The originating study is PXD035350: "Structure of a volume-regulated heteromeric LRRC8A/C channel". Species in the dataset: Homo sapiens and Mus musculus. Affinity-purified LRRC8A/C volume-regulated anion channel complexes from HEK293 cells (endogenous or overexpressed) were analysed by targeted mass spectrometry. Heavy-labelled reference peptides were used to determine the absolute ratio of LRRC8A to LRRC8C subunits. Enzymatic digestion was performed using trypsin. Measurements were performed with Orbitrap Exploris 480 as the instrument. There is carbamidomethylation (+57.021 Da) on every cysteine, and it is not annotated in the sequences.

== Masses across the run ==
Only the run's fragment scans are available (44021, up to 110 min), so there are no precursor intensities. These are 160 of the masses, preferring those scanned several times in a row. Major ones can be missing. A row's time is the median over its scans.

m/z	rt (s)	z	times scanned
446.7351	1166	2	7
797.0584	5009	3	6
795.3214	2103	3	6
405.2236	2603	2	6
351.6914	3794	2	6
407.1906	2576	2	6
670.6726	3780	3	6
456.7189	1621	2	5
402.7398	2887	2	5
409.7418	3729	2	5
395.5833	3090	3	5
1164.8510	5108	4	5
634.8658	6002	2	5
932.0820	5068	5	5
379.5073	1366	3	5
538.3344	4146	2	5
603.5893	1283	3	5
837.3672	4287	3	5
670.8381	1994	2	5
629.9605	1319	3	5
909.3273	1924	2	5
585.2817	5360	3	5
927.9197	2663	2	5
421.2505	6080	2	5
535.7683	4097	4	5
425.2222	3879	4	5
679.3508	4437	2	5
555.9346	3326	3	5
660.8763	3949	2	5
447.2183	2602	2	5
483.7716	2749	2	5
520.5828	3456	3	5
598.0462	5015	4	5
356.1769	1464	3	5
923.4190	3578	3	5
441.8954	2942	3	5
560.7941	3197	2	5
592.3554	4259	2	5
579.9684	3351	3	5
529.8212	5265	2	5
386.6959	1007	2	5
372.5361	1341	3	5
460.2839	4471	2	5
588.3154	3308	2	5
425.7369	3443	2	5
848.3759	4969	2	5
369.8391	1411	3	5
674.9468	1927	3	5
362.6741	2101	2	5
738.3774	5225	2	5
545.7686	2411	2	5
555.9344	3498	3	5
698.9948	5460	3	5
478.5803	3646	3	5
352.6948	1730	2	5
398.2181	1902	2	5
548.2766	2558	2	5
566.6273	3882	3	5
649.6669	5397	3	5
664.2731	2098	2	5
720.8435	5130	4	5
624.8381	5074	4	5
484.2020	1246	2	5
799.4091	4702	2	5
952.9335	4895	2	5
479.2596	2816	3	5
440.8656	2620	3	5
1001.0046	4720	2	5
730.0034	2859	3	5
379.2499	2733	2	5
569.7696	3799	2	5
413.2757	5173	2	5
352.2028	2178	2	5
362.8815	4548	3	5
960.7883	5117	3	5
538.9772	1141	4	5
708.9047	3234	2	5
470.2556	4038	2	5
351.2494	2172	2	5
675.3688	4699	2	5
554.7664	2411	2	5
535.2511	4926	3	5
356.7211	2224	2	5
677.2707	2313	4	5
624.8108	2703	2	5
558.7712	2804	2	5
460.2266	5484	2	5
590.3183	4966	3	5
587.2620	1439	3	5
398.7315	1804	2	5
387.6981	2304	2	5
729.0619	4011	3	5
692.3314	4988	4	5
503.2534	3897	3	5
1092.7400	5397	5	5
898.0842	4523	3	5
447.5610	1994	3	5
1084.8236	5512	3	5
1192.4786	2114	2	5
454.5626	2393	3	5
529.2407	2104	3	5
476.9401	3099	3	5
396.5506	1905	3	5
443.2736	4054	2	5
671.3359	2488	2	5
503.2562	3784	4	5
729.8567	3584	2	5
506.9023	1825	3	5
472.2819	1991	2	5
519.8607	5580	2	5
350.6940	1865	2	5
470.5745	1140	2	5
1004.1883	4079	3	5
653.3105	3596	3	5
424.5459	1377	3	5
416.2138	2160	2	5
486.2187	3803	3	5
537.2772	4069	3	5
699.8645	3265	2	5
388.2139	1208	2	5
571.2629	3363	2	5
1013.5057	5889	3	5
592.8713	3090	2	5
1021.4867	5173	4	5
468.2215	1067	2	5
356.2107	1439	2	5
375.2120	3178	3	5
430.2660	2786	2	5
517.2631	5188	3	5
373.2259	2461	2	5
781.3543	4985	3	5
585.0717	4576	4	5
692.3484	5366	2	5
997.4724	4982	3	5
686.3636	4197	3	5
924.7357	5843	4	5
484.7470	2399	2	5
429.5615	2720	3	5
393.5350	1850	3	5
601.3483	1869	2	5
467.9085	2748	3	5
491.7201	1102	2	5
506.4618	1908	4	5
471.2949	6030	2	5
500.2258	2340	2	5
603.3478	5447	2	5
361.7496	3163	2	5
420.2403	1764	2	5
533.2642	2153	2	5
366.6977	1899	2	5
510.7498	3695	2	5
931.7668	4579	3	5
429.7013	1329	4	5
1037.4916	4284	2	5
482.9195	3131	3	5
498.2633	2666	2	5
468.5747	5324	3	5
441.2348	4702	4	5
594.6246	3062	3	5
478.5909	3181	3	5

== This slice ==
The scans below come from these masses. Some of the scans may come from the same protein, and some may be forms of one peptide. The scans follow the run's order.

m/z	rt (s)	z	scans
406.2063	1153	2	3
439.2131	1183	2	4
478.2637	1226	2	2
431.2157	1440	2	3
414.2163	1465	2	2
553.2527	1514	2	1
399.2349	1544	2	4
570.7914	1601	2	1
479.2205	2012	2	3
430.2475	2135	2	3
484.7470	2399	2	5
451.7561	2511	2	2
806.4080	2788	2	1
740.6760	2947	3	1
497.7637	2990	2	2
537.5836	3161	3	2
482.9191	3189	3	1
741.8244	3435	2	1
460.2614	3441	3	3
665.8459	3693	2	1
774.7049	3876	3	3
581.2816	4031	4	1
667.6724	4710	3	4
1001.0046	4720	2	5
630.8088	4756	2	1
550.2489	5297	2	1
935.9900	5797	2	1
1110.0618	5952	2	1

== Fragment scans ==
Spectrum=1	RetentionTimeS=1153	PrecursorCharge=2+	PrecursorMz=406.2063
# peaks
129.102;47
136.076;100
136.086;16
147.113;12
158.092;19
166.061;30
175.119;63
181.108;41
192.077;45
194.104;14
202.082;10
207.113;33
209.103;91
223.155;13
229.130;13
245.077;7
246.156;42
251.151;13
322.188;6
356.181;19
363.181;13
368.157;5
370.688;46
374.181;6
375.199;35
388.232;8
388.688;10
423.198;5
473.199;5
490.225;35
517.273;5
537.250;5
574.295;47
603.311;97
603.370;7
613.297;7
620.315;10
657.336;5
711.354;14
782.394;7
Ranked matches:
1. AHLDEAR, secure
From: E3 ubiquitin-protein ligase BRE1A (RNF20, Q5VTR2)
Marked peaks:
  603.311 y5
  209.103 b2
  175.119 y1
  370.688 y6²⁺
  246.156 y2
  181.108 a2
  375.199 y3
  490.225 y4
  158.092 y1-NH3
  223.155 internal HL-CO
  251.151 internal HL
  229.130 y2-NH3
  245.077 internal DE
  322.188 b3
  473.199 y4-NH3
Probable second peptide in the scan: AYSNAHGEAAAR [z=3] - y4 388.232, y5 517.273, y6 574.295, y7 711.354, y8 782.394

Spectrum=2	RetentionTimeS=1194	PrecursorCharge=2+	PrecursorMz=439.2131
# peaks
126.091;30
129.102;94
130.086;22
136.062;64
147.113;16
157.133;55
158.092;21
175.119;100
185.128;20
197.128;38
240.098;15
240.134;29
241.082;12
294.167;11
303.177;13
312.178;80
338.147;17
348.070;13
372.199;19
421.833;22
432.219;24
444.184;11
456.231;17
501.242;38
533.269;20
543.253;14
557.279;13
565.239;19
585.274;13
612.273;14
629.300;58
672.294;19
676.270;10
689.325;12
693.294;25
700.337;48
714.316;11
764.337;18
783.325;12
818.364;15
Ranked matches:
1. LAQENM[+15.9949]R, secure
From: E3 ubiquitin-protein ligase BRE1A (RNF20, Q5VTR2)
Marked peaks:
  175.119 y1
  629.300 y5-CH4SO
  157.133 a2
  700.337 y6-CH4SO
  501.242 y4-CH4SO
  693.294 y5
  158.092 y1-NH3
  185.128 b2
  565.239 y4
  372.199 y3-CH4SO
  764.337 y6
  338.147 y5-H2O²⁺
  676.270 y5-NH3

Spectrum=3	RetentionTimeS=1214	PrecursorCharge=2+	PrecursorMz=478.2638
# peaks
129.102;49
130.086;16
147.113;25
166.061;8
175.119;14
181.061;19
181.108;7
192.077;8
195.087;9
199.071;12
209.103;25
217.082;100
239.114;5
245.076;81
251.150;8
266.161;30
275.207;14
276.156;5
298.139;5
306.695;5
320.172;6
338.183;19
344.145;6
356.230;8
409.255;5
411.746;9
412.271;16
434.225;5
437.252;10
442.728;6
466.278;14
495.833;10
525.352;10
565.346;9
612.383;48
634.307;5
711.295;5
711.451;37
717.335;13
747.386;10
Ranked matches:
1. DEVSLHKK, secure
From: E3 ubiquitin-protein ligase BRE1A (RNF20, Q5VTR2)
Marked peaks:
  217.082 a2
  245.076 b2
  129.102 y1-H2O
  612.383 y5
  711.451 y6
  266.161 internal HK
  147.113 y1
  338.183 internal SLH
  412.271 y3
  130.086 y1-NH3
  466.278 internal SLHK
  275.207 y2
  437.252 internal VSLH
  525.352 y4
  411.746 y7-H2O²⁺
  356.230 y6²⁺
  251.150 internal LH
  344.145 b3
  320.172 internal SLH-H2O
  306.695 y5²⁺

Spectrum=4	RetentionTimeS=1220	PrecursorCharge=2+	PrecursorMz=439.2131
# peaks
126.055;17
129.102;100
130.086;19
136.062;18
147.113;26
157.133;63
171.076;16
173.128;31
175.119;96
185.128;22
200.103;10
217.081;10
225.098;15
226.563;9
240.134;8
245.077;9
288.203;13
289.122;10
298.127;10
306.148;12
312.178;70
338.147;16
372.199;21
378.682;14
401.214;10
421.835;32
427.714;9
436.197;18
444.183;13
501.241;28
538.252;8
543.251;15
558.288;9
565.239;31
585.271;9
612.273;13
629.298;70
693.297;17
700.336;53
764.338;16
Same precursor as scan 2 and at about the same time. The peaks in common include scan 2's b2, y1, y4, y5 and y6.
Ranked matches:
1. LAQENM[+15.9949]R, secure
From: E3 ubiquitin-protein ligase BRE1A (RNF20, Q5VTR2)
Marked peaks:
  175.119 y1
  629.298 y5-CH4SO
  157.133 a2
  700.336 y6-CH4SO
  565.239 y4
  501.241 y4-CH4SO
  185.128 b2
  372.199 y3-CH4SO
  436.197 y3
  693.297 y5
  338.147 y5-H2O²⁺
  764.338 y6

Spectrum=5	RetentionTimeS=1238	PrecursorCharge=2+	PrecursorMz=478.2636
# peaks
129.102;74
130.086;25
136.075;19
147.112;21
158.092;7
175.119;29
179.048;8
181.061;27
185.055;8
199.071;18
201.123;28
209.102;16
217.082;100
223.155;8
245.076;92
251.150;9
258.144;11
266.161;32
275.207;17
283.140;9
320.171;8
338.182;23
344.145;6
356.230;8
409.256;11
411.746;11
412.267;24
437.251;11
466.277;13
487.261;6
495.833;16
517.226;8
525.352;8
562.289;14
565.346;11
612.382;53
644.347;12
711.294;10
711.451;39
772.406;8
The same precursor as scan 3 and at about the same time. Shared peaks include that scan's b3, y1, y2, y3, y4, y5, y6 and y6²⁺.
Ranked matches:
1. DEVSLHKK, secure
From: E3 ubiquitin-protein ligase BRE1A (RNF20, Q5VTR2)
Marked peaks:
  217.082 a2
  245.076 b2
  129.102 y1-H2O
  612.382 y5
  711.451 y6
  266.161 internal HK
  201.123 internal SL
  130.086 y1-NH3
  412.267 y3
  338.182 internal SLH
  147.112 y1
  275.207 y2
  466.277 internal SLHK
  411.746 y7-H2O²⁺
  437.251 internal VSLH
  251.150 internal LH
  320.171 internal SLH-H2O
  525.352 y4
  223.155 internal LH-CO
  356.230 y6²⁺
  344.145 b3

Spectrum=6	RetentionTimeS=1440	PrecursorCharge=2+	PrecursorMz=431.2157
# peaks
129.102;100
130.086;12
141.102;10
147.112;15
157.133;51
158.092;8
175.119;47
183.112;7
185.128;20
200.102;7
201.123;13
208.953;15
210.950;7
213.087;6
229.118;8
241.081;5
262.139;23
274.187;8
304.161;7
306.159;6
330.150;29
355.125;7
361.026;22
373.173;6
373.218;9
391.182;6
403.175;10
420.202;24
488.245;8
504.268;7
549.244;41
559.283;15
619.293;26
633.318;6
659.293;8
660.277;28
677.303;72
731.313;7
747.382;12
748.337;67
Compared with scan 2, this peptide measures about 15.99 Da lighter. Recurring here: that scan's b2 and y1. Moved by the same mass: scan 2's y4 to 549.244, y5 to 677.303, y6 to 748.337.
Ranked matches:
1. LAQENMR, secure
From: E3 ubiquitin-protein ligase BRE1A (RNF20, Q5VTR2)
Marked peaks:
  677.303 y5
  748.337 y6
  157.133 a2
  175.119 y1
  549.244 y4
  330.150 y5-H2O²⁺
  660.277 y5-NH3
  420.202 y3
  185.128 b2
  403.175 y3-NH3
  158.092 y1-NH3
  659.293 y5-H2O
  200.102 internal AQ
  731.313 y6-NH3
  306.159 y2

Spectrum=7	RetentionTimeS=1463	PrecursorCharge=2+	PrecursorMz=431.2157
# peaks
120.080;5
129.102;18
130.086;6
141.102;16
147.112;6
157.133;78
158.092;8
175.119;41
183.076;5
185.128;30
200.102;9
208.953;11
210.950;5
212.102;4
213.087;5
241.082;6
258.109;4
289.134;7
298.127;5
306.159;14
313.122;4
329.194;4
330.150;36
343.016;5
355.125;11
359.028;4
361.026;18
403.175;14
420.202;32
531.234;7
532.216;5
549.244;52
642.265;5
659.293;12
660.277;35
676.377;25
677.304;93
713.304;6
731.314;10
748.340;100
Same precursor as scan 6 and at about the same time. The peaks in common include that scan's b2, y1, y2, y3, y4, y5 and y6.
Ranked matches:
1. LAQENMR, secure
From: E3 ubiquitin-protein ligase BRE1A (RNF20, Q5VTR2)
Marked peaks:
  748.340 y6
  677.304 y5
  157.133 a2
  549.244 y4
  175.119 y1
  330.150 y5-H2O²⁺
  660.277 y5-NH3
  420.202 y3
  185.128 b2
  306.159 y2
  403.175 y3-NH3
  659.293 y5-H2O
  731.314 y6-NH3
  200.102 internal AQ
  158.092 y1-NH3
  289.134 y2-NH3
  531.234 y4-H2O
  532.216 y4-NH3
  258.109 internal QE

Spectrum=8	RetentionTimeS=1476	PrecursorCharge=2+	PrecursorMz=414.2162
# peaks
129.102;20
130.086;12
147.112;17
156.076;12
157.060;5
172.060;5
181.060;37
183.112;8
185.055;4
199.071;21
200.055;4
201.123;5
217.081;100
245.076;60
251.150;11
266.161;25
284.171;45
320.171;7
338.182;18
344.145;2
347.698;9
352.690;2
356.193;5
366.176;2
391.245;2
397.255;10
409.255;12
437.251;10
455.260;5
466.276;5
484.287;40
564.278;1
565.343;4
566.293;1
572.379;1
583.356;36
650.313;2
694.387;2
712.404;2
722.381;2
Compared with scan 5, the neutral mass is about 128.09 Da lighter. The peaks in common include that scan's b2, b3 and y1. Moved by the same mass: that scan's y3 to 284.171 (y2 here), y4 to 397.255 (y3 here), y5 to 484.287 (y4 here), y6 to 583.356 (y5 here).
Ranked matches:
1. DEVSLHK, secure
From: E3 ubiquitin-protein ligase BRE1A (RNF20, Q5VTR2)
Marked peaks:
  217.081 a2
  245.076 b2
  284.171 y2
  484.287 y4
  583.356 y5
  266.161 y2-H2O
  129.102 y1-H2O
  338.182 internal SLH
  147.112 y1
  130.086 y1-NH3
  251.150 internal LH
  397.255 y3
  437.251 internal VSLH
  347.698 y6-H2O²⁺
  183.112 internal SL-H2O
  320.171 internal SLH-H2O
  201.123 internal SL
  466.276 y4-H2O
  565.343 y5-H2O
  694.387 y6-H2O
  344.145 b3
  712.404 y6

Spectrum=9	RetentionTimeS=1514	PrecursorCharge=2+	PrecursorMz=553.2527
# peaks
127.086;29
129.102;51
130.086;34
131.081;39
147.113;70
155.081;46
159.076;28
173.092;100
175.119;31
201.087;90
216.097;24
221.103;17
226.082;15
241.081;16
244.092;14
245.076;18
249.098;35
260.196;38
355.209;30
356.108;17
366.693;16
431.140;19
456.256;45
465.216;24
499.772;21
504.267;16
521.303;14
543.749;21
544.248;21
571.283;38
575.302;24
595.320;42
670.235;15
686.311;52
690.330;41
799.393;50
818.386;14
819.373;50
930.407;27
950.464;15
Ranked matches:
1. ASQEDAN[+0.9840]EIK, probable
From: E3 ubiquitin-protein ligase BRE1A (RNF20, Q5VTR2)
Marked peaks:
  147.113 y1
  129.102 y1-H2O
  819.373 y7
  690.330 y6
  131.081 a2
  260.196 y2
  130.086 y1-NH3
  159.076 b2
  930.407 y8-NH3
  575.302 y5
  465.216 y8-H2O²⁺
  544.248 parent-H2O²⁺
  431.140 internal EDAN[+0.9840]
  504.267 y4

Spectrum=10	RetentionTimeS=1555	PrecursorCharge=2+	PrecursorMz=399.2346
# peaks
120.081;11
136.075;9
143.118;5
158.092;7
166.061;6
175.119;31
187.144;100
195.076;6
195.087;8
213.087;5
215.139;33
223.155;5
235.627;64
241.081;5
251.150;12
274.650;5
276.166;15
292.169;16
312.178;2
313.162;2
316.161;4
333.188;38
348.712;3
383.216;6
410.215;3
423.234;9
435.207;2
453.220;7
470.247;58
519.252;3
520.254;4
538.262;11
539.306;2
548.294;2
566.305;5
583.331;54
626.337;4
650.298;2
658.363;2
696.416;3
Ranked matches:
1. TLLHGTR, secure
From: E3 ubiquitin-protein ligase BRE1A (RNF20, Q5VTR2)
Marked peaks:
  187.144 a2
  235.627 y4²⁺
  470.247 y4
  583.331 y5
  333.188 y3
  215.139 b2
  175.119 y1
  292.169 y5²⁺
  276.166 y2
  251.150 internal LH
  195.087 internal HG
  453.220 y4-NH3
  158.092 y1-NH3
  223.155 internal LH-CO
  566.305 y5-NH3
  316.161 y3-NH3
  348.712 y6²⁺
  696.416 y6
  312.178 b6²⁺

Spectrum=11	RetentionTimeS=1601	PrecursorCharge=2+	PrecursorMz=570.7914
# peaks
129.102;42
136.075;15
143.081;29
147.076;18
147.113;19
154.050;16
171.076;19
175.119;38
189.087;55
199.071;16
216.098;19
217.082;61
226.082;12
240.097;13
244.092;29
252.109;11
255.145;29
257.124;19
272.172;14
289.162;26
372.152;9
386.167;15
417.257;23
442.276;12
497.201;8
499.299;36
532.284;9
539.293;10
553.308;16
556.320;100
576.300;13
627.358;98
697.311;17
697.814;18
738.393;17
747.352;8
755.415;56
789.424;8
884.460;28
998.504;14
Ranked matches:
1. AANEQAGPINR, secure
From: E3 ubiquitin-protein ligase BRE1A (RNF20, Q5VTR2) (or a close relative)
Marked peaks:
  556.320 y5
  627.358 y6
  755.415 y7
  175.119 y1
  499.299 y4
  143.081 b2
  244.092 internal NE
  884.460 y8
  289.162 y2
  257.124 b3
  216.098 internal NE-CO
  738.393 y7-NH3
  386.167 b4
  998.504 y9
  240.097 b3-NH3
  226.082 internal NE-H2O
  539.293 y5-NH3
  372.152 internal NEQ
  497.201 b5-NH3

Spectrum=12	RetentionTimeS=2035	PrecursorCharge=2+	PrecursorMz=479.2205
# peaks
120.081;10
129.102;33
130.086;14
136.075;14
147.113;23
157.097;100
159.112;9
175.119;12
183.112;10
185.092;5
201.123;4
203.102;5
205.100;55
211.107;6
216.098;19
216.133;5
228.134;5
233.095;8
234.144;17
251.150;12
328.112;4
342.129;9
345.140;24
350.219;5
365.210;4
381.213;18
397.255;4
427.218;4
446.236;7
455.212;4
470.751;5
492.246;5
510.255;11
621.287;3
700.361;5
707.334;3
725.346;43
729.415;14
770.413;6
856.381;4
Ranked matches:
1. TMSQEFSK, secure
From: E3 ubiquitin-protein ligase BRE1A (RNF20, Q5VTR2)
Marked peaks:
  205.100 a2
  725.346 y6
  129.102 y1-H2O
  345.140 internal SQE
  147.113 y1
  381.213 y3
  234.144 y2
  130.086 y1-NH3
  510.255 y4
  120.081 immonium F
  233.095 b2
  216.133 y2-H2O
  492.246 y4-H2O
  856.381 y7
  621.287 y5-NH3
  707.334 y6-H2O

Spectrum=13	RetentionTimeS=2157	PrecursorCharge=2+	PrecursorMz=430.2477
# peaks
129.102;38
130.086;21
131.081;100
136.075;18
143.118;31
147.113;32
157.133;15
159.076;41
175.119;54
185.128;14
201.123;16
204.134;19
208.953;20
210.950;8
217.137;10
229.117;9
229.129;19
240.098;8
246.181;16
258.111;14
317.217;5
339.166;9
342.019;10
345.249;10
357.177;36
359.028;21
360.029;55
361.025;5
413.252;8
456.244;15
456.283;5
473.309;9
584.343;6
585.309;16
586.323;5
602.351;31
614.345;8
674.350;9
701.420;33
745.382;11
Ranked matches:
1. SAVEQVVK, secure
From: E3 ubiquitin-protein ligase BRE1A (RNF20, Q5VTR2)
Marked peaks:
  131.081 a2
  159.076 b2
  129.102 y1-H2O
  357.177 internal VEQ
  701.420 y6
  147.113 y1
  602.351 y5
  130.086 y1-NH3
  246.181 y2
  456.244 internal VEQV
  345.249 y3
  339.166 internal VEQ-H2O
  473.309 y4
  584.343 y5-H2O
  456.283 y4-NH3

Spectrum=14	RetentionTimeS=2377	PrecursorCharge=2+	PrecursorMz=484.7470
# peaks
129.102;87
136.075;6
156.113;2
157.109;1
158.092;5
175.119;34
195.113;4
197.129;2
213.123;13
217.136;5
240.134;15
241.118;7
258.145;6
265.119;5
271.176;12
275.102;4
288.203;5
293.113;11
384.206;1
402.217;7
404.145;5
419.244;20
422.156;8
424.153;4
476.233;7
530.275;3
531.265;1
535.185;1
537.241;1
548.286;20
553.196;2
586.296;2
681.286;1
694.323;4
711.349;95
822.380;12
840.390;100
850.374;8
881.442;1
Ranked matches:
1. KEYEMLR, secure
From: E3 ubiquitin-protein ligase BRE1A (RNF20, Q5VTR2) (or a close relative)
Marked peaks:
  840.390 y6
  711.349 y5
  175.119 y1
  419.244 y3
  548.286 y4
  240.134 b2-H2O
  822.380 y6-H2O
  271.176 y2-NH3
  293.113 internal EY
  422.156 internal EYE
  476.233 parent-NH3²⁺
  241.118 b2-NH3
  402.217 y3-NH3
  136.075 immonium Y
  258.145 b2
  265.119 internal EY-CO
  158.092 y1-NH3
  404.145 internal EYE-H2O
  288.203 y2
  424.153 internal YEM
  275.102 internal EY-H2O
  694.323 y5-NH3
  530.275 y4-H2O
  553.196 internal EYEM
  537.241 internal YEML
  157.109 y1-H2O
  681.286 b5

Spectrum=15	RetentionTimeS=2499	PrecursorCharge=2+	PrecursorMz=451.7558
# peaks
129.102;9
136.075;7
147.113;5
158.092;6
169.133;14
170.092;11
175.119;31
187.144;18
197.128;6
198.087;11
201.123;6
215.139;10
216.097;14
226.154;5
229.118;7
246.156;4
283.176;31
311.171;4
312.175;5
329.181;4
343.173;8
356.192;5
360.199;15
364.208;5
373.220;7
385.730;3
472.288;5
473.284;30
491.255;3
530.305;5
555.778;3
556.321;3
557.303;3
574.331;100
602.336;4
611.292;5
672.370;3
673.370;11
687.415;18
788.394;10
Ranked matches:
1. GGTITINAR, secure
From: E3 ubiquitin-protein ligase BRE1A (RNF20, Q5VTR2)
Marked peaks:
  574.331 y5
  175.119 y1
  473.284 y4
  187.144 internal TI-CO
  687.415 y6
  360.199 y3
  216.097 b3
  198.087 b3-H2O
  215.139 internal TI
  343.173 y3-NH3
  158.092 y1-NH3
  197.128 internal TI-H2O
  246.156 y2
  311.171 b4-H2O
  329.181 b4
  385.730 y7-H2O²⁺
  557.303 y5-NH3
  556.321 y5-H2O

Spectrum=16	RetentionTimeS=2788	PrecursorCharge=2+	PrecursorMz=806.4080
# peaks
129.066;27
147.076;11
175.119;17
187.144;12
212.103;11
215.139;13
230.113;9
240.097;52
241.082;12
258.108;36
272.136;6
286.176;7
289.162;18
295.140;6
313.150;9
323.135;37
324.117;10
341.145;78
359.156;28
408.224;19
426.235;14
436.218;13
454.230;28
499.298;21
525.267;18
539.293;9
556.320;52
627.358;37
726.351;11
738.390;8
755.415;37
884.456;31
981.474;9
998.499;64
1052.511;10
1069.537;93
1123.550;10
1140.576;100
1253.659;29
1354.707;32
Relative to scan 11, this peptide measures about 471.23 Da heavier. Recurring here: scan 11's y1, y2, y4, y5, y6, y7, y8 and y9.
Ranked matches:
1. EQTLAANEQAGPINR, secure
From: E3 ubiquitin-protein ligase BRE1A (RNF20, Q5VTR2)
Marked peaks:
  1140.576 y11
  1069.537 y10
  341.145 b3-H2O
  998.499 y9
  240.097 b2-H2O
  556.320 y5
  627.358 y6
  755.415 y7
  258.108 b2
  1354.707 y13
  884.456 y8
  1253.659 y12
  454.230 b4-H2O
  359.156 b3
  129.066 internal AG
  499.298 y4
  525.267 b5-H2O
  289.162 y2
  175.119 y1
  215.139 internal TL
  241.082 b2-NH3
  187.144 internal TL-CO
  1123.550 y11-NH3
  1052.511 y10-NH3
  981.474 y9-NH3
  230.113 a2
  539.293 y5-NH3
  738.390 y7-NH3
  286.176 internal TLA
  272.136 y2-NH3

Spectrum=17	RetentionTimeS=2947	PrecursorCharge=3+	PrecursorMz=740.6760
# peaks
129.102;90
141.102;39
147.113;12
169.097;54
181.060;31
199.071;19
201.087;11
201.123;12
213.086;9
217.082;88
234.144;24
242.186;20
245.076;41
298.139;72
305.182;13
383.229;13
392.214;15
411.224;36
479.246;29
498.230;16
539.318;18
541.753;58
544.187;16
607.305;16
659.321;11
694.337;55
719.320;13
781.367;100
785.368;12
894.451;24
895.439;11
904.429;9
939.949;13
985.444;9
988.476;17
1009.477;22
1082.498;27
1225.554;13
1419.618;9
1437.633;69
Ranked matches:
1. DEPAELKPDSEDLSSQSSASK, secure
From: E3 ubiquitin-protein ligase BRE1A (RNF20, Q5VTR2)
Marked peaks:
  781.367 y8
  129.102 y1-H2O
  217.082 a2
  298.139 internal EPA
  1437.633 y14
  541.753 b10²⁺
  694.337 y7
  169.097 internal PA
  245.076 b2
  141.102 internal PA-CO
  411.224 internal PAEL
  479.246 y5
  1082.498 b10
  234.144 y2
  894.451 y9
  1009.477 y10
  242.186 internal LK
  539.318 internal PAELK
  988.476 y19²⁺
  544.187 internal PDSED
  607.305 y6
  392.214 y4
  1225.554 y12
  719.320 y14²⁺
  305.182 y3
  939.949 y18²⁺
  147.113 y1
  201.123 internal LS
  659.321 y19³⁺
  201.087 internal AE
  213.086 internal PD
  1419.618 y14-H2O
  904.429 y17²⁺

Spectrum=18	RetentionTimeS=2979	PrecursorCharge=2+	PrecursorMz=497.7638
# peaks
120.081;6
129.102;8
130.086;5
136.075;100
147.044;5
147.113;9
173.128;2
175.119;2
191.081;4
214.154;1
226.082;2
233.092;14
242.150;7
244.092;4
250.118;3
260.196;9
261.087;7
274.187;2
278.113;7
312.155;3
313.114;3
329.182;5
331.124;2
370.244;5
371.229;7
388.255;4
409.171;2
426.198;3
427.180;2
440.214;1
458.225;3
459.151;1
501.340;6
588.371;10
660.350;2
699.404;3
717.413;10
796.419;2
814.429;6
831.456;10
Ranked matches:
1. YNESLQLK, secure
From: E3 ubiquitin-protein ligase BRE1A (RNF20, Q5VTR2)
Marked peaks:
  136.075 immonium Y
  717.413 y6
  831.456 y7
  588.371 y5
  260.196 y2
  147.113 y1
  129.102 y1-H2O
  371.229 y3-NH3
  278.113 b2
  261.087 b2-NH3
  242.150 internal LQ
  501.340 y4
  814.429 y7-NH3
  329.182 internal SLQ
  370.244 y3-H2O
  130.086 y1-NH3
  244.092 internal NE
  388.255 y3
  699.404 y6-H2O
  458.225 internal ESLQ
  250.118 a2
  313.114 internal NES-H2O
  331.124 internal NES
  226.082 internal NE-H2O
  214.154 internal LQ-CO

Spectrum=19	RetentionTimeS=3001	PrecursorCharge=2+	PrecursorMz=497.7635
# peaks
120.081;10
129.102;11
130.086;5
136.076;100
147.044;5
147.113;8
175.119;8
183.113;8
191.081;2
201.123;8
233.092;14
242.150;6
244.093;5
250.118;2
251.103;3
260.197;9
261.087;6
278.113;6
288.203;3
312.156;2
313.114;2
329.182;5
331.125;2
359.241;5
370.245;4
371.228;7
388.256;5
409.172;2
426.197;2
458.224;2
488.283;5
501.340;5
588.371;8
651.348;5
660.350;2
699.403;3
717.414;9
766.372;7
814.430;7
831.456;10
The same precursor as scan 18 and at about the same time. Recurring here: that scan's b2, y1, y2, y3, y4, y5, y6 and y7.
Ranked matches:
1. YNESLQLK, secure
From: E3 ubiquitin-protein ligase BRE1A (RNF20, Q5VTR2)
Marked peaks:
  136.076 immonium Y
  129.102 y1-H2O
  831.456 y7
  717.414 y6
  260.197 y2
  588.371 y5
  147.113 y1
  201.123 internal SL
  183.113 internal SL-H2O
  814.430 y7-NH3
  371.228 y3-NH3
  278.113 b2
  261.087 b2-NH3
  242.150 internal LQ
  501.340 y4
  130.086 y1-NH3
  388.256 y3
  329.182 internal SLQ
  244.093 internal NE
  370.245 y3-H2O
  699.403 y6-H2O
  313.114 internal NES-H2O
  250.118 a2
  458.224 internal ESLQ
  331.125 internal NES

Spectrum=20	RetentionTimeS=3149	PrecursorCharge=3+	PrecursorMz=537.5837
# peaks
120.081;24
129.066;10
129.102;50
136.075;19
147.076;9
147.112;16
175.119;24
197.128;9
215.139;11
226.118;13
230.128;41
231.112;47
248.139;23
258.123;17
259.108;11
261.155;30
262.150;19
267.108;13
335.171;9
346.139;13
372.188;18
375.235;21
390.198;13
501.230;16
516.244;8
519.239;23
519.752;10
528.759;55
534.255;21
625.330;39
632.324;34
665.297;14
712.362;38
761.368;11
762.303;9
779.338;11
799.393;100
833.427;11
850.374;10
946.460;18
Ranked matches:
1. KFEEMNAELEENK, secure
From: E3 ubiquitin-protein ligase BRE1A (RNF20, Q5VTR2)
Marked peaks:
  129.102 y1-H2O
  632.324 y5
  261.155 y2
  120.081 immonium F
  519.239 y4
  534.255 b4
  372.188 y3-H2O
  147.112 y1
  501.230 y4-H2O
  665.297 b5
  390.198 y3
  761.368 y6
  779.338 b6
  850.374 b7
  516.244 b4-H2O
Probable second peptide in the scan: QFSSSYLSR [z=2] - y1 175.119, y2 262.150, y3 375.235, y5 625.330, y6 712.362, y7 799.393, y8 946.460

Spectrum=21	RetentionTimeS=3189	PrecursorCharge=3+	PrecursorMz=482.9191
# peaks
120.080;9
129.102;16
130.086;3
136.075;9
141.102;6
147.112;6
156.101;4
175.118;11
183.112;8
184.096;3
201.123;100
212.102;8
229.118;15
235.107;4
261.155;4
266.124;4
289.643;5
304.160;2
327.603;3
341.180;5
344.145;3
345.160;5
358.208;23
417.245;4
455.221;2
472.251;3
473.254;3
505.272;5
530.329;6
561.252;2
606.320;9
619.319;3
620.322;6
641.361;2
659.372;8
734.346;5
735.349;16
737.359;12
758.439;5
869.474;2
Ranked matches:
1. GTHQHQVELIER, probable
From: E3 ubiquitin-protein ligase BRE1A (RNF20, Q5VTR2)
Marked peaks:
  175.118 y1
  659.372 y5
  530.329 y4
  345.160 b6²⁺
  758.439 y6
  417.245 y3
  304.160 y2
  561.252 b5
  641.361 y5-H2O
  869.474 y7-NH3
Probable second peptide in the scan: DLDFNPNK [z=2] - y1 147.112, b2 229.118, y2 261.155, b3 344.145, y3 358.208, y4 472.251, y5 619.319, y6 734.346

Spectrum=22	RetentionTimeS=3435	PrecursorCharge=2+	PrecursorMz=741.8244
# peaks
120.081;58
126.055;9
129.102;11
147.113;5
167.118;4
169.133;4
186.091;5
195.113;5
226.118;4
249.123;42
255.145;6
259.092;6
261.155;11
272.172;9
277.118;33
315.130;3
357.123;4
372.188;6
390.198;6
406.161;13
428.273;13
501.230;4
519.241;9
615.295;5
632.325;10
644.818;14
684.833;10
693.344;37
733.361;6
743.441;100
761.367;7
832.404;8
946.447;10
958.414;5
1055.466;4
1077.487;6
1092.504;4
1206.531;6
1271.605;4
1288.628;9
Compared with scan 20, the neutral mass is about 128.10 Da lighter. Shared peaks include scan 20's y1, y2, y3, y4, y5 and y6. Moved by the same mass: scan 20's b4 to 406.161 (b3 here).
Ranked matches:
1. FEEMNAELEENK, secure
From: E3 ubiquitin-protein ligase BRE1A (RNF20, Q5VTR2)
Marked peaks:
  120.081 immonium F
  249.123 a2
  277.118 b2
  406.161 b3
  129.102 y1-H2O
  261.155 y2
  632.325 y5
  946.447 y8
  519.241 y4
  832.404 y7
  761.367 y6
  1077.487 y9
  372.188 y3-H2O
  1206.531 y10
  390.198 y3
  259.092 internal EE
  147.113 y1
  615.295 y5-NH3
  501.230 y4-H2O
  315.130 internal NAE

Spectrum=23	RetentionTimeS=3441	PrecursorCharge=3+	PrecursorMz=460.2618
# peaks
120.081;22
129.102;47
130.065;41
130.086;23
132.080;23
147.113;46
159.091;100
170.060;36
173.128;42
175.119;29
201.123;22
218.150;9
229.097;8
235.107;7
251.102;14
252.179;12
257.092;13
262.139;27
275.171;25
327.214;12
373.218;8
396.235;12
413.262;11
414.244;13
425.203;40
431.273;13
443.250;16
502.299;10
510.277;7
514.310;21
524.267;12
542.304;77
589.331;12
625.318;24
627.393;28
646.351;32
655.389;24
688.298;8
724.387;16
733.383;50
Ranked matches:
1. RAVSQIVTVYDK, secure
From: E3 ubiquitin-protein ligase BRE1A (RNF20, Q5VTR2)
Marked peaks:
  542.304 b5
  129.102 y1-H2O
  147.113 y1
  425.203 y3
  627.393 a6
  262.139 y2
  625.318 y5
  655.389 b6
  130.086 y1-NH3
  514.310 a5
  724.387 y6
  414.244 b4
  396.235 b4-H2O
  524.267 y4
  327.214 b3

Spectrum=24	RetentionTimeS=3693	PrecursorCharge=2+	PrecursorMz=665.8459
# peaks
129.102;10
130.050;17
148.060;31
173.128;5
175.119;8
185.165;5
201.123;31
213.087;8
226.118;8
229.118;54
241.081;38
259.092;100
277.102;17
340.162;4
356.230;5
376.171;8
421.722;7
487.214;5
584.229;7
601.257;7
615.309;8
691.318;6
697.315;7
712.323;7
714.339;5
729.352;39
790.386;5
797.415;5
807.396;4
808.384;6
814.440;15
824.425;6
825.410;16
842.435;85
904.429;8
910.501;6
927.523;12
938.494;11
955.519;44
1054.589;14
Ranked matches:
1. KLNSGDNLIVEE, secure
From: E3 ubiquitin-protein ligase BRE1A (RNF20, Q5VTR2)
Marked peaks:
  259.092 y2-H2O
  842.435 b8
  229.118 internal VE
  955.519 b9
  729.352 b7
  201.123 internal VE-CO
  148.060 y1
  277.102 y2
  130.050 y1-H2O
  825.410 b8-NH3
  814.440 a8
  1054.589 b10
  927.523 a9
  938.494 b9-NH3
  376.171 y3
  615.309 b6
  421.722 b8²⁺
  712.323 b7-NH3
  824.425 b8-H2O
  356.230 b3

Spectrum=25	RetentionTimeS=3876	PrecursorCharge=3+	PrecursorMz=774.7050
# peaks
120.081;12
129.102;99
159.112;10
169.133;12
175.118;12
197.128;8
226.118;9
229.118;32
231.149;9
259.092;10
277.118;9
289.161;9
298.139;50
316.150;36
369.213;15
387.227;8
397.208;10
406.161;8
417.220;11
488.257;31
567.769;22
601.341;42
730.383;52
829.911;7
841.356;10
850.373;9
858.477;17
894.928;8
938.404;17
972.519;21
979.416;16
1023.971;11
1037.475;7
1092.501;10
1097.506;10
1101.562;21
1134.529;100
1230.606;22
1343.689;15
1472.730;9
Against scan 20, this peptide measures about 711.36 Da heavier. Recurring here: that scan's b7. Moved by the same mass: that scan's y1 to 858.477 (y7 here), y2 to 972.519 (y8 here), y3 to 1101.562 (y9 here), y4 to 1230.606 (y10 here), y5 to 1343.689 (y11 here).
Ranked matches:
1. KFEEMNAELEENKELAQNR, secure
From: E3 ubiquitin-protein ligase BRE1A (RNF20, Q5VTR2)
Marked peaks:
  730.383 y6
  601.341 y5
  488.257 y4
  1230.606 y10
  972.519 y8
  1101.562 y9
  858.477 y7
  979.416 b8
  1343.689 y11
  175.118 y1
  120.081 immonium F
  417.220 y3
  1023.971 y17²⁺
  259.092 internal EE
  1097.506 y18²⁺
  1092.501 b9
  277.118 internal FE
  850.373 b7
  289.161 y2
  1472.730 y12
  894.928 y15²⁺
  406.161 internal FEE
Probable second peptide in the scan: LDSVPVEEQEEFK [z=2] - b2 229.118, b3 316.150, y7 938.404, y8 1037.475, y9 1134.529

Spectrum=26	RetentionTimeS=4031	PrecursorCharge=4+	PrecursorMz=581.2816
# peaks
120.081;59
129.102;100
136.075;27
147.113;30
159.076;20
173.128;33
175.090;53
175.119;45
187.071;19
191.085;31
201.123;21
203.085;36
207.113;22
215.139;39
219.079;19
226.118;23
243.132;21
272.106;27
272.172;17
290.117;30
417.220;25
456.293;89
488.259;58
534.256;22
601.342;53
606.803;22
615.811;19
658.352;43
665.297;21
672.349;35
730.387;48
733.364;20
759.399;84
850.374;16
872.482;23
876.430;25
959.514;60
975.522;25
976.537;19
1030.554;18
The same neutral mass as scan 25, at another charge, but 3 min later. Recurring here: scan 25's b7, y1, y3, y4, y5 and y6.
Ranked matches:
1. KFEEMNAELEENKELAQNR, secure
From: E3 ubiquitin-protein ligase BRE1A (RNF20, Q5VTR2)
Marked peaks:
  120.081 immonium F
  488.259 y4
  601.342 y5
  730.387 y6
  175.119 y1
  672.349 y11²⁺
  417.220 y3
  534.256 b4
  606.803 y10-H2O²⁺
  665.297 b5
  615.811 y10²⁺
  850.374 b7

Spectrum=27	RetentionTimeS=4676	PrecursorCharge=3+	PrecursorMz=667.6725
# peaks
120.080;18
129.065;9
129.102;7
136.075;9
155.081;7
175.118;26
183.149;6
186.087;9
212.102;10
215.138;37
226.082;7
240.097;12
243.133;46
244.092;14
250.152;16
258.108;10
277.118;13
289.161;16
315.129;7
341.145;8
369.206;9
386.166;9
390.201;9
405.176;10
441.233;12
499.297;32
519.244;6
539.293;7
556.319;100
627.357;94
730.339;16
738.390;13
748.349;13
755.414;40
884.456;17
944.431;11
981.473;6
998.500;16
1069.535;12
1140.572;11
Relative to scan 16, this peptide measures about 389.19 Da heavier. The peaks in common include that scan's y4, y5, y6, y7, y8, y9, y10 and y11. Moved by the same mass: that scan's b3 to 748.349 (b6 here).
Ranked matches:
1. IEFEQTLAANEQAGPINR, secure
From: E3 ubiquitin-protein ligase BRE1A (RNF20, Q5VTR2)
Marked peaks:
  556.319 y5
  627.357 y6
  243.133 b2
  755.414 y7
  215.138 a2
  499.297 y4
  175.118 y1
  120.080 immonium F
  884.456 y8
  289.161 y2
  998.500 y9
  250.152 y4²⁺
  730.339 b6-H2O
  244.092 internal NE
  277.118 internal EF
  738.390 y7-NH3
  748.349 b6
  240.097 internal EQ-H2O
  1069.535 y10
  1140.572 y11
  405.176 internal FEQ
  258.108 internal EQ
  186.087 internal AN
  129.065 internal AG
  386.166 internal AANE
  390.201 b3
  315.129 internal ANE
  226.082 internal NE-H2O
  539.293 y5-NH3
  155.081 internal GP
  981.473 y9-NH3
  519.244 b4

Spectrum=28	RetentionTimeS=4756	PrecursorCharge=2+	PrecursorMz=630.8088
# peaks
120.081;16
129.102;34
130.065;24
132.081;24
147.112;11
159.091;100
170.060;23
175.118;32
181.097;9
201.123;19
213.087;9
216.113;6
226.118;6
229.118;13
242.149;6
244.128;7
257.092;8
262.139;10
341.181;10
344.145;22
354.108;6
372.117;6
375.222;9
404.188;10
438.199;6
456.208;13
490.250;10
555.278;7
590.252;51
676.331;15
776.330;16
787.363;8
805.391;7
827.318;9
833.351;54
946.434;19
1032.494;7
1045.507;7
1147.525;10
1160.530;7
Ranked matches:
1. IDDLQWDIDK, secure
From: E3 ubiquitin-protein ligase BRE1A (RNF20, Q5VTR2)
Marked peaks:
  159.091 immonium W
  129.102 y1-H2O
  344.145 b3
  201.123 a2
  676.331 y5
  229.118 b2
  147.112 y1
  1147.525 y9
  262.139 y2
  490.250 y4
  375.222 y3
  787.363 y6-NH3
  244.128 y2-H2O
  1032.494 y8

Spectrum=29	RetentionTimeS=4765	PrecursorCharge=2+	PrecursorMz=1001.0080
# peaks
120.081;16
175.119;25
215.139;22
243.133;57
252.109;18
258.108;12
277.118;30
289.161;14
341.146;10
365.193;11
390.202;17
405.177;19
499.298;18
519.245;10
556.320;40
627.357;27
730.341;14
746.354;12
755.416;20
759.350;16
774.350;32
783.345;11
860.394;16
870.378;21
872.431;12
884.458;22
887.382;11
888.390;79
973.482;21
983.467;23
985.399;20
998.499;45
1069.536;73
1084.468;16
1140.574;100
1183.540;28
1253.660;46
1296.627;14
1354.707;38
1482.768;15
The same neutral mass as scan 27, at another charge. Shared peaks include that scan's y4, y5, y6, y7, y8, y9, y10 and y11.
Ranked matches:
1. IEFEQTLAANEQAGPINR, secure
From: E3 ubiquitin-protein ligase BRE1A (RNF20, Q5VTR2)
Marked peaks:
  1140.574 y11
  1069.536 y10
  243.133 b2
  1253.660 y12
  998.499 y9
  556.320 y5
  1354.707 y13
  277.118 internal EF
  627.357 y6
  175.119 y1
  884.458 y8
  215.139 a2
  755.416 y7
  405.177 internal FEQ
  499.298 y4
  390.202 b3
  120.081 immonium F
  1482.768 y14
  289.161 y2
  730.341 b6-H2O
  258.108 internal EQ
  519.245 b4

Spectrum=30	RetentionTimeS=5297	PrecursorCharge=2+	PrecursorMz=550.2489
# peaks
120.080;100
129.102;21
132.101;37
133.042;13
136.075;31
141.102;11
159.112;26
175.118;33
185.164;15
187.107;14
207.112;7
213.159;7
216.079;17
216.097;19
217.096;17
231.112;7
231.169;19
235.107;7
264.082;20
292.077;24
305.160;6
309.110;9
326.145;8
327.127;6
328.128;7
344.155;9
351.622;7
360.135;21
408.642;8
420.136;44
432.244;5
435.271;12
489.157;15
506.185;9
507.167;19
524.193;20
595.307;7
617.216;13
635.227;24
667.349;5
Ranked matches:
1. CMQSQFSVL, secure
From: E3 ubiquitin-protein ligase BRE1A (RNF20, Q5VTR2)
Marked peaks:
  120.080 immonium F
  420.136 b3
  132.101 y1
  159.112 internal SV-CO
  292.077 b2
  635.227 b5
  264.082 a2
  231.169 y2
  507.167 b4
  216.097 internal QS
  217.096 internal FS-H2O
  489.157 b4-H2O
  187.107 internal SV
  133.042 a1
  617.216 b5-H2O
  344.155 internal QSQ
  326.145 internal QSQ-H2O
  235.107 internal FS
  207.112 internal FS-CO
  213.159 y2-H2O

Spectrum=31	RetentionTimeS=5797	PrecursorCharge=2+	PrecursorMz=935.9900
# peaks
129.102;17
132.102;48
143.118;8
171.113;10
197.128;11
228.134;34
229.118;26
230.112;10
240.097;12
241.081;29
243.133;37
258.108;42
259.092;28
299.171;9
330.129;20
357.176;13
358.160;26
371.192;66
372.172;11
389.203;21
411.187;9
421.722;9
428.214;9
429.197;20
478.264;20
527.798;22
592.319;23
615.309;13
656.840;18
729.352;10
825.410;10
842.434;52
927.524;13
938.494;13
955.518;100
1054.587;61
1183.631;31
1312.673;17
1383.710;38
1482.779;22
Compared with scan 24, this peptide measures about 540.29 Da heavier. Shared peaks include that scan's b6, b7, b8, b8²⁺, b9 and b10.
Ranked matches:
1. KLNSGDNLIVEEAVQEL, secure
From: E3 ubiquitin-protein ligase BRE1A (RNF20, Q5VTR2)
Marked peaks:
  955.518 b9
  371.192 y3-H2O
  1054.587 b10
  842.434 b8
  132.102 y1
  258.108 internal QE
  1383.710 b13
  243.133 y2-H2O
  228.134 internal LN
  1183.631 b11
  241.081 internal EE-H2O
  259.092 internal EE
  358.160 internal VEE
  229.118 internal VE
  592.319 b11²⁺
  1482.779 b14
  527.798 b10²⁺
  389.203 y3
  330.129 internal EEA
  429.197 internal VEEA
  478.264 b9²⁺
  656.840 b12²⁺
  1312.673 b12
  938.494 b9-NH3
  927.524 a9
  615.309 b6
  357.176 internal VQE
  240.097 internal QE-H2O
  372.172 y3-NH3
  171.113 internal AV
  230.112 internal QE-CO
  825.410 b8-NH3
  729.352 b7
  299.171 internal AVQ
  421.722 b8²⁺
  428.214 internal EAVQ
  143.118 internal AV-CO

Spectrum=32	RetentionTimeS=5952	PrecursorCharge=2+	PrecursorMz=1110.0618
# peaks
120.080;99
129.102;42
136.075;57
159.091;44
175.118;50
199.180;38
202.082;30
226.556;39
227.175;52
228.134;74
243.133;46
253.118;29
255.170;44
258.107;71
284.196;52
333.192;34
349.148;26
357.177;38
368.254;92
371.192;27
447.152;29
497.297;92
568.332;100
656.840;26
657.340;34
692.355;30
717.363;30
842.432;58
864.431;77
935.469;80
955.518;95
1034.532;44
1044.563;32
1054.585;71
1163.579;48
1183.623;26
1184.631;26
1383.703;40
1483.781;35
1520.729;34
Relative to scan 31, the neutral mass is about 348.14 Da heavier. Shared peaks include that scan's b8, b9, b10, b11, b12²⁺ and b13.
Ranked matches:
1. KLNSGDNLIVEEAVQELNSF, probable
From: E3 ubiquitin-protein ligase BRE1A (RNF20, Q5VTR2)
Marked peaks:
  120.080 immonium F
  955.518 b9
  1054.585 b10
  842.432 b8
  1383.703 b13
  357.177 internal VQE
  657.340 b12²⁺ M+1
  692.355 b13²⁺
  253.118 y2
  371.192 internal QEL
  1184.631 b11 M+1
  1183.623 b11
  656.840 b12²⁺
  349.148 y3-H2O

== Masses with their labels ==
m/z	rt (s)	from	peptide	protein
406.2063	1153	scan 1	AHLDEAR	RNF20
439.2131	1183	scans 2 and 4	LAQENM[+15.9949]R	RNF20
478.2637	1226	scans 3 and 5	DEVSLHKK	RNF20
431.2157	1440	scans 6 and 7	LAQENMR	RNF20
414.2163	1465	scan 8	DEVSLHK	RNF20
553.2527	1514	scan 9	ASQEDAN[+0.9840]EIK	RNF20
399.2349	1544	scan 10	TLLHGTR	RNF20
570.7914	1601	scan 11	AANEQAGPINR	RNF20 (or a close relative)
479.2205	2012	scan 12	TMSQEFSK	RNF20
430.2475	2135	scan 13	SAVEQVVK	RNF20
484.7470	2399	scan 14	KEYEMLR	RNF20 (or a close relative)
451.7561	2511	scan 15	GGTITINAR	RNF20
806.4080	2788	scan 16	EQTLAANEQAGPINR	RNF20
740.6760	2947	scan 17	DEPAELKPDSEDLSSQSSASK	RNF20
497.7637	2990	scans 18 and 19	YNESLQLK	RNF20
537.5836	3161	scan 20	KFEEMNAELEENK	RNF20
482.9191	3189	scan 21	GTHQHQVELIER	RNF20
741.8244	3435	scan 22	FEEMNAELEENK	RNF20
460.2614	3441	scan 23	RAVSQIVTVYDK	RNF20
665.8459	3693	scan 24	KLNSGDNLIVEE	RNF20
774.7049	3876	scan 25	KFEEMNAELEENKELAQNR	RNF20
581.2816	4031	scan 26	KFEEMNAELEENKELAQNR	RNF20
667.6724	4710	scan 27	IEFEQTLAANEQAGPINR	RNF20
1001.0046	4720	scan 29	IEFEQTLAANEQAGPINR	RNF20
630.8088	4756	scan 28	IDDLQWDIDK	RNF20
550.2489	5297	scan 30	CMQSQFSVL	RNF20
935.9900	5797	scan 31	KLNSGDNLIVEEAVQEL	RNF20
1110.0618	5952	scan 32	KLNSGDNLIVEEAVQELNSF	RNF20

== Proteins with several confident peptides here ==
- Scans 1, 2, 3, 4, 5, 6, 7, 8, 9, 10, 11, 12, 13, 14, 15, 16, 17, 18, 19, 20, 21, 22, 23, 24, 25, 26, 27, 28, 29, 30, 31 and 32: 25 peptides of E3 ubiquitin-protein ligase BRE1A (RNF20, Q5VTR2). These scans cover residues 183-194, 205-231, 245-252, 271-280, 315-342, 369-376, 383-433, 450-474 and 531-561 of its 975 residues. 2 of the peptides could also come from a close relative.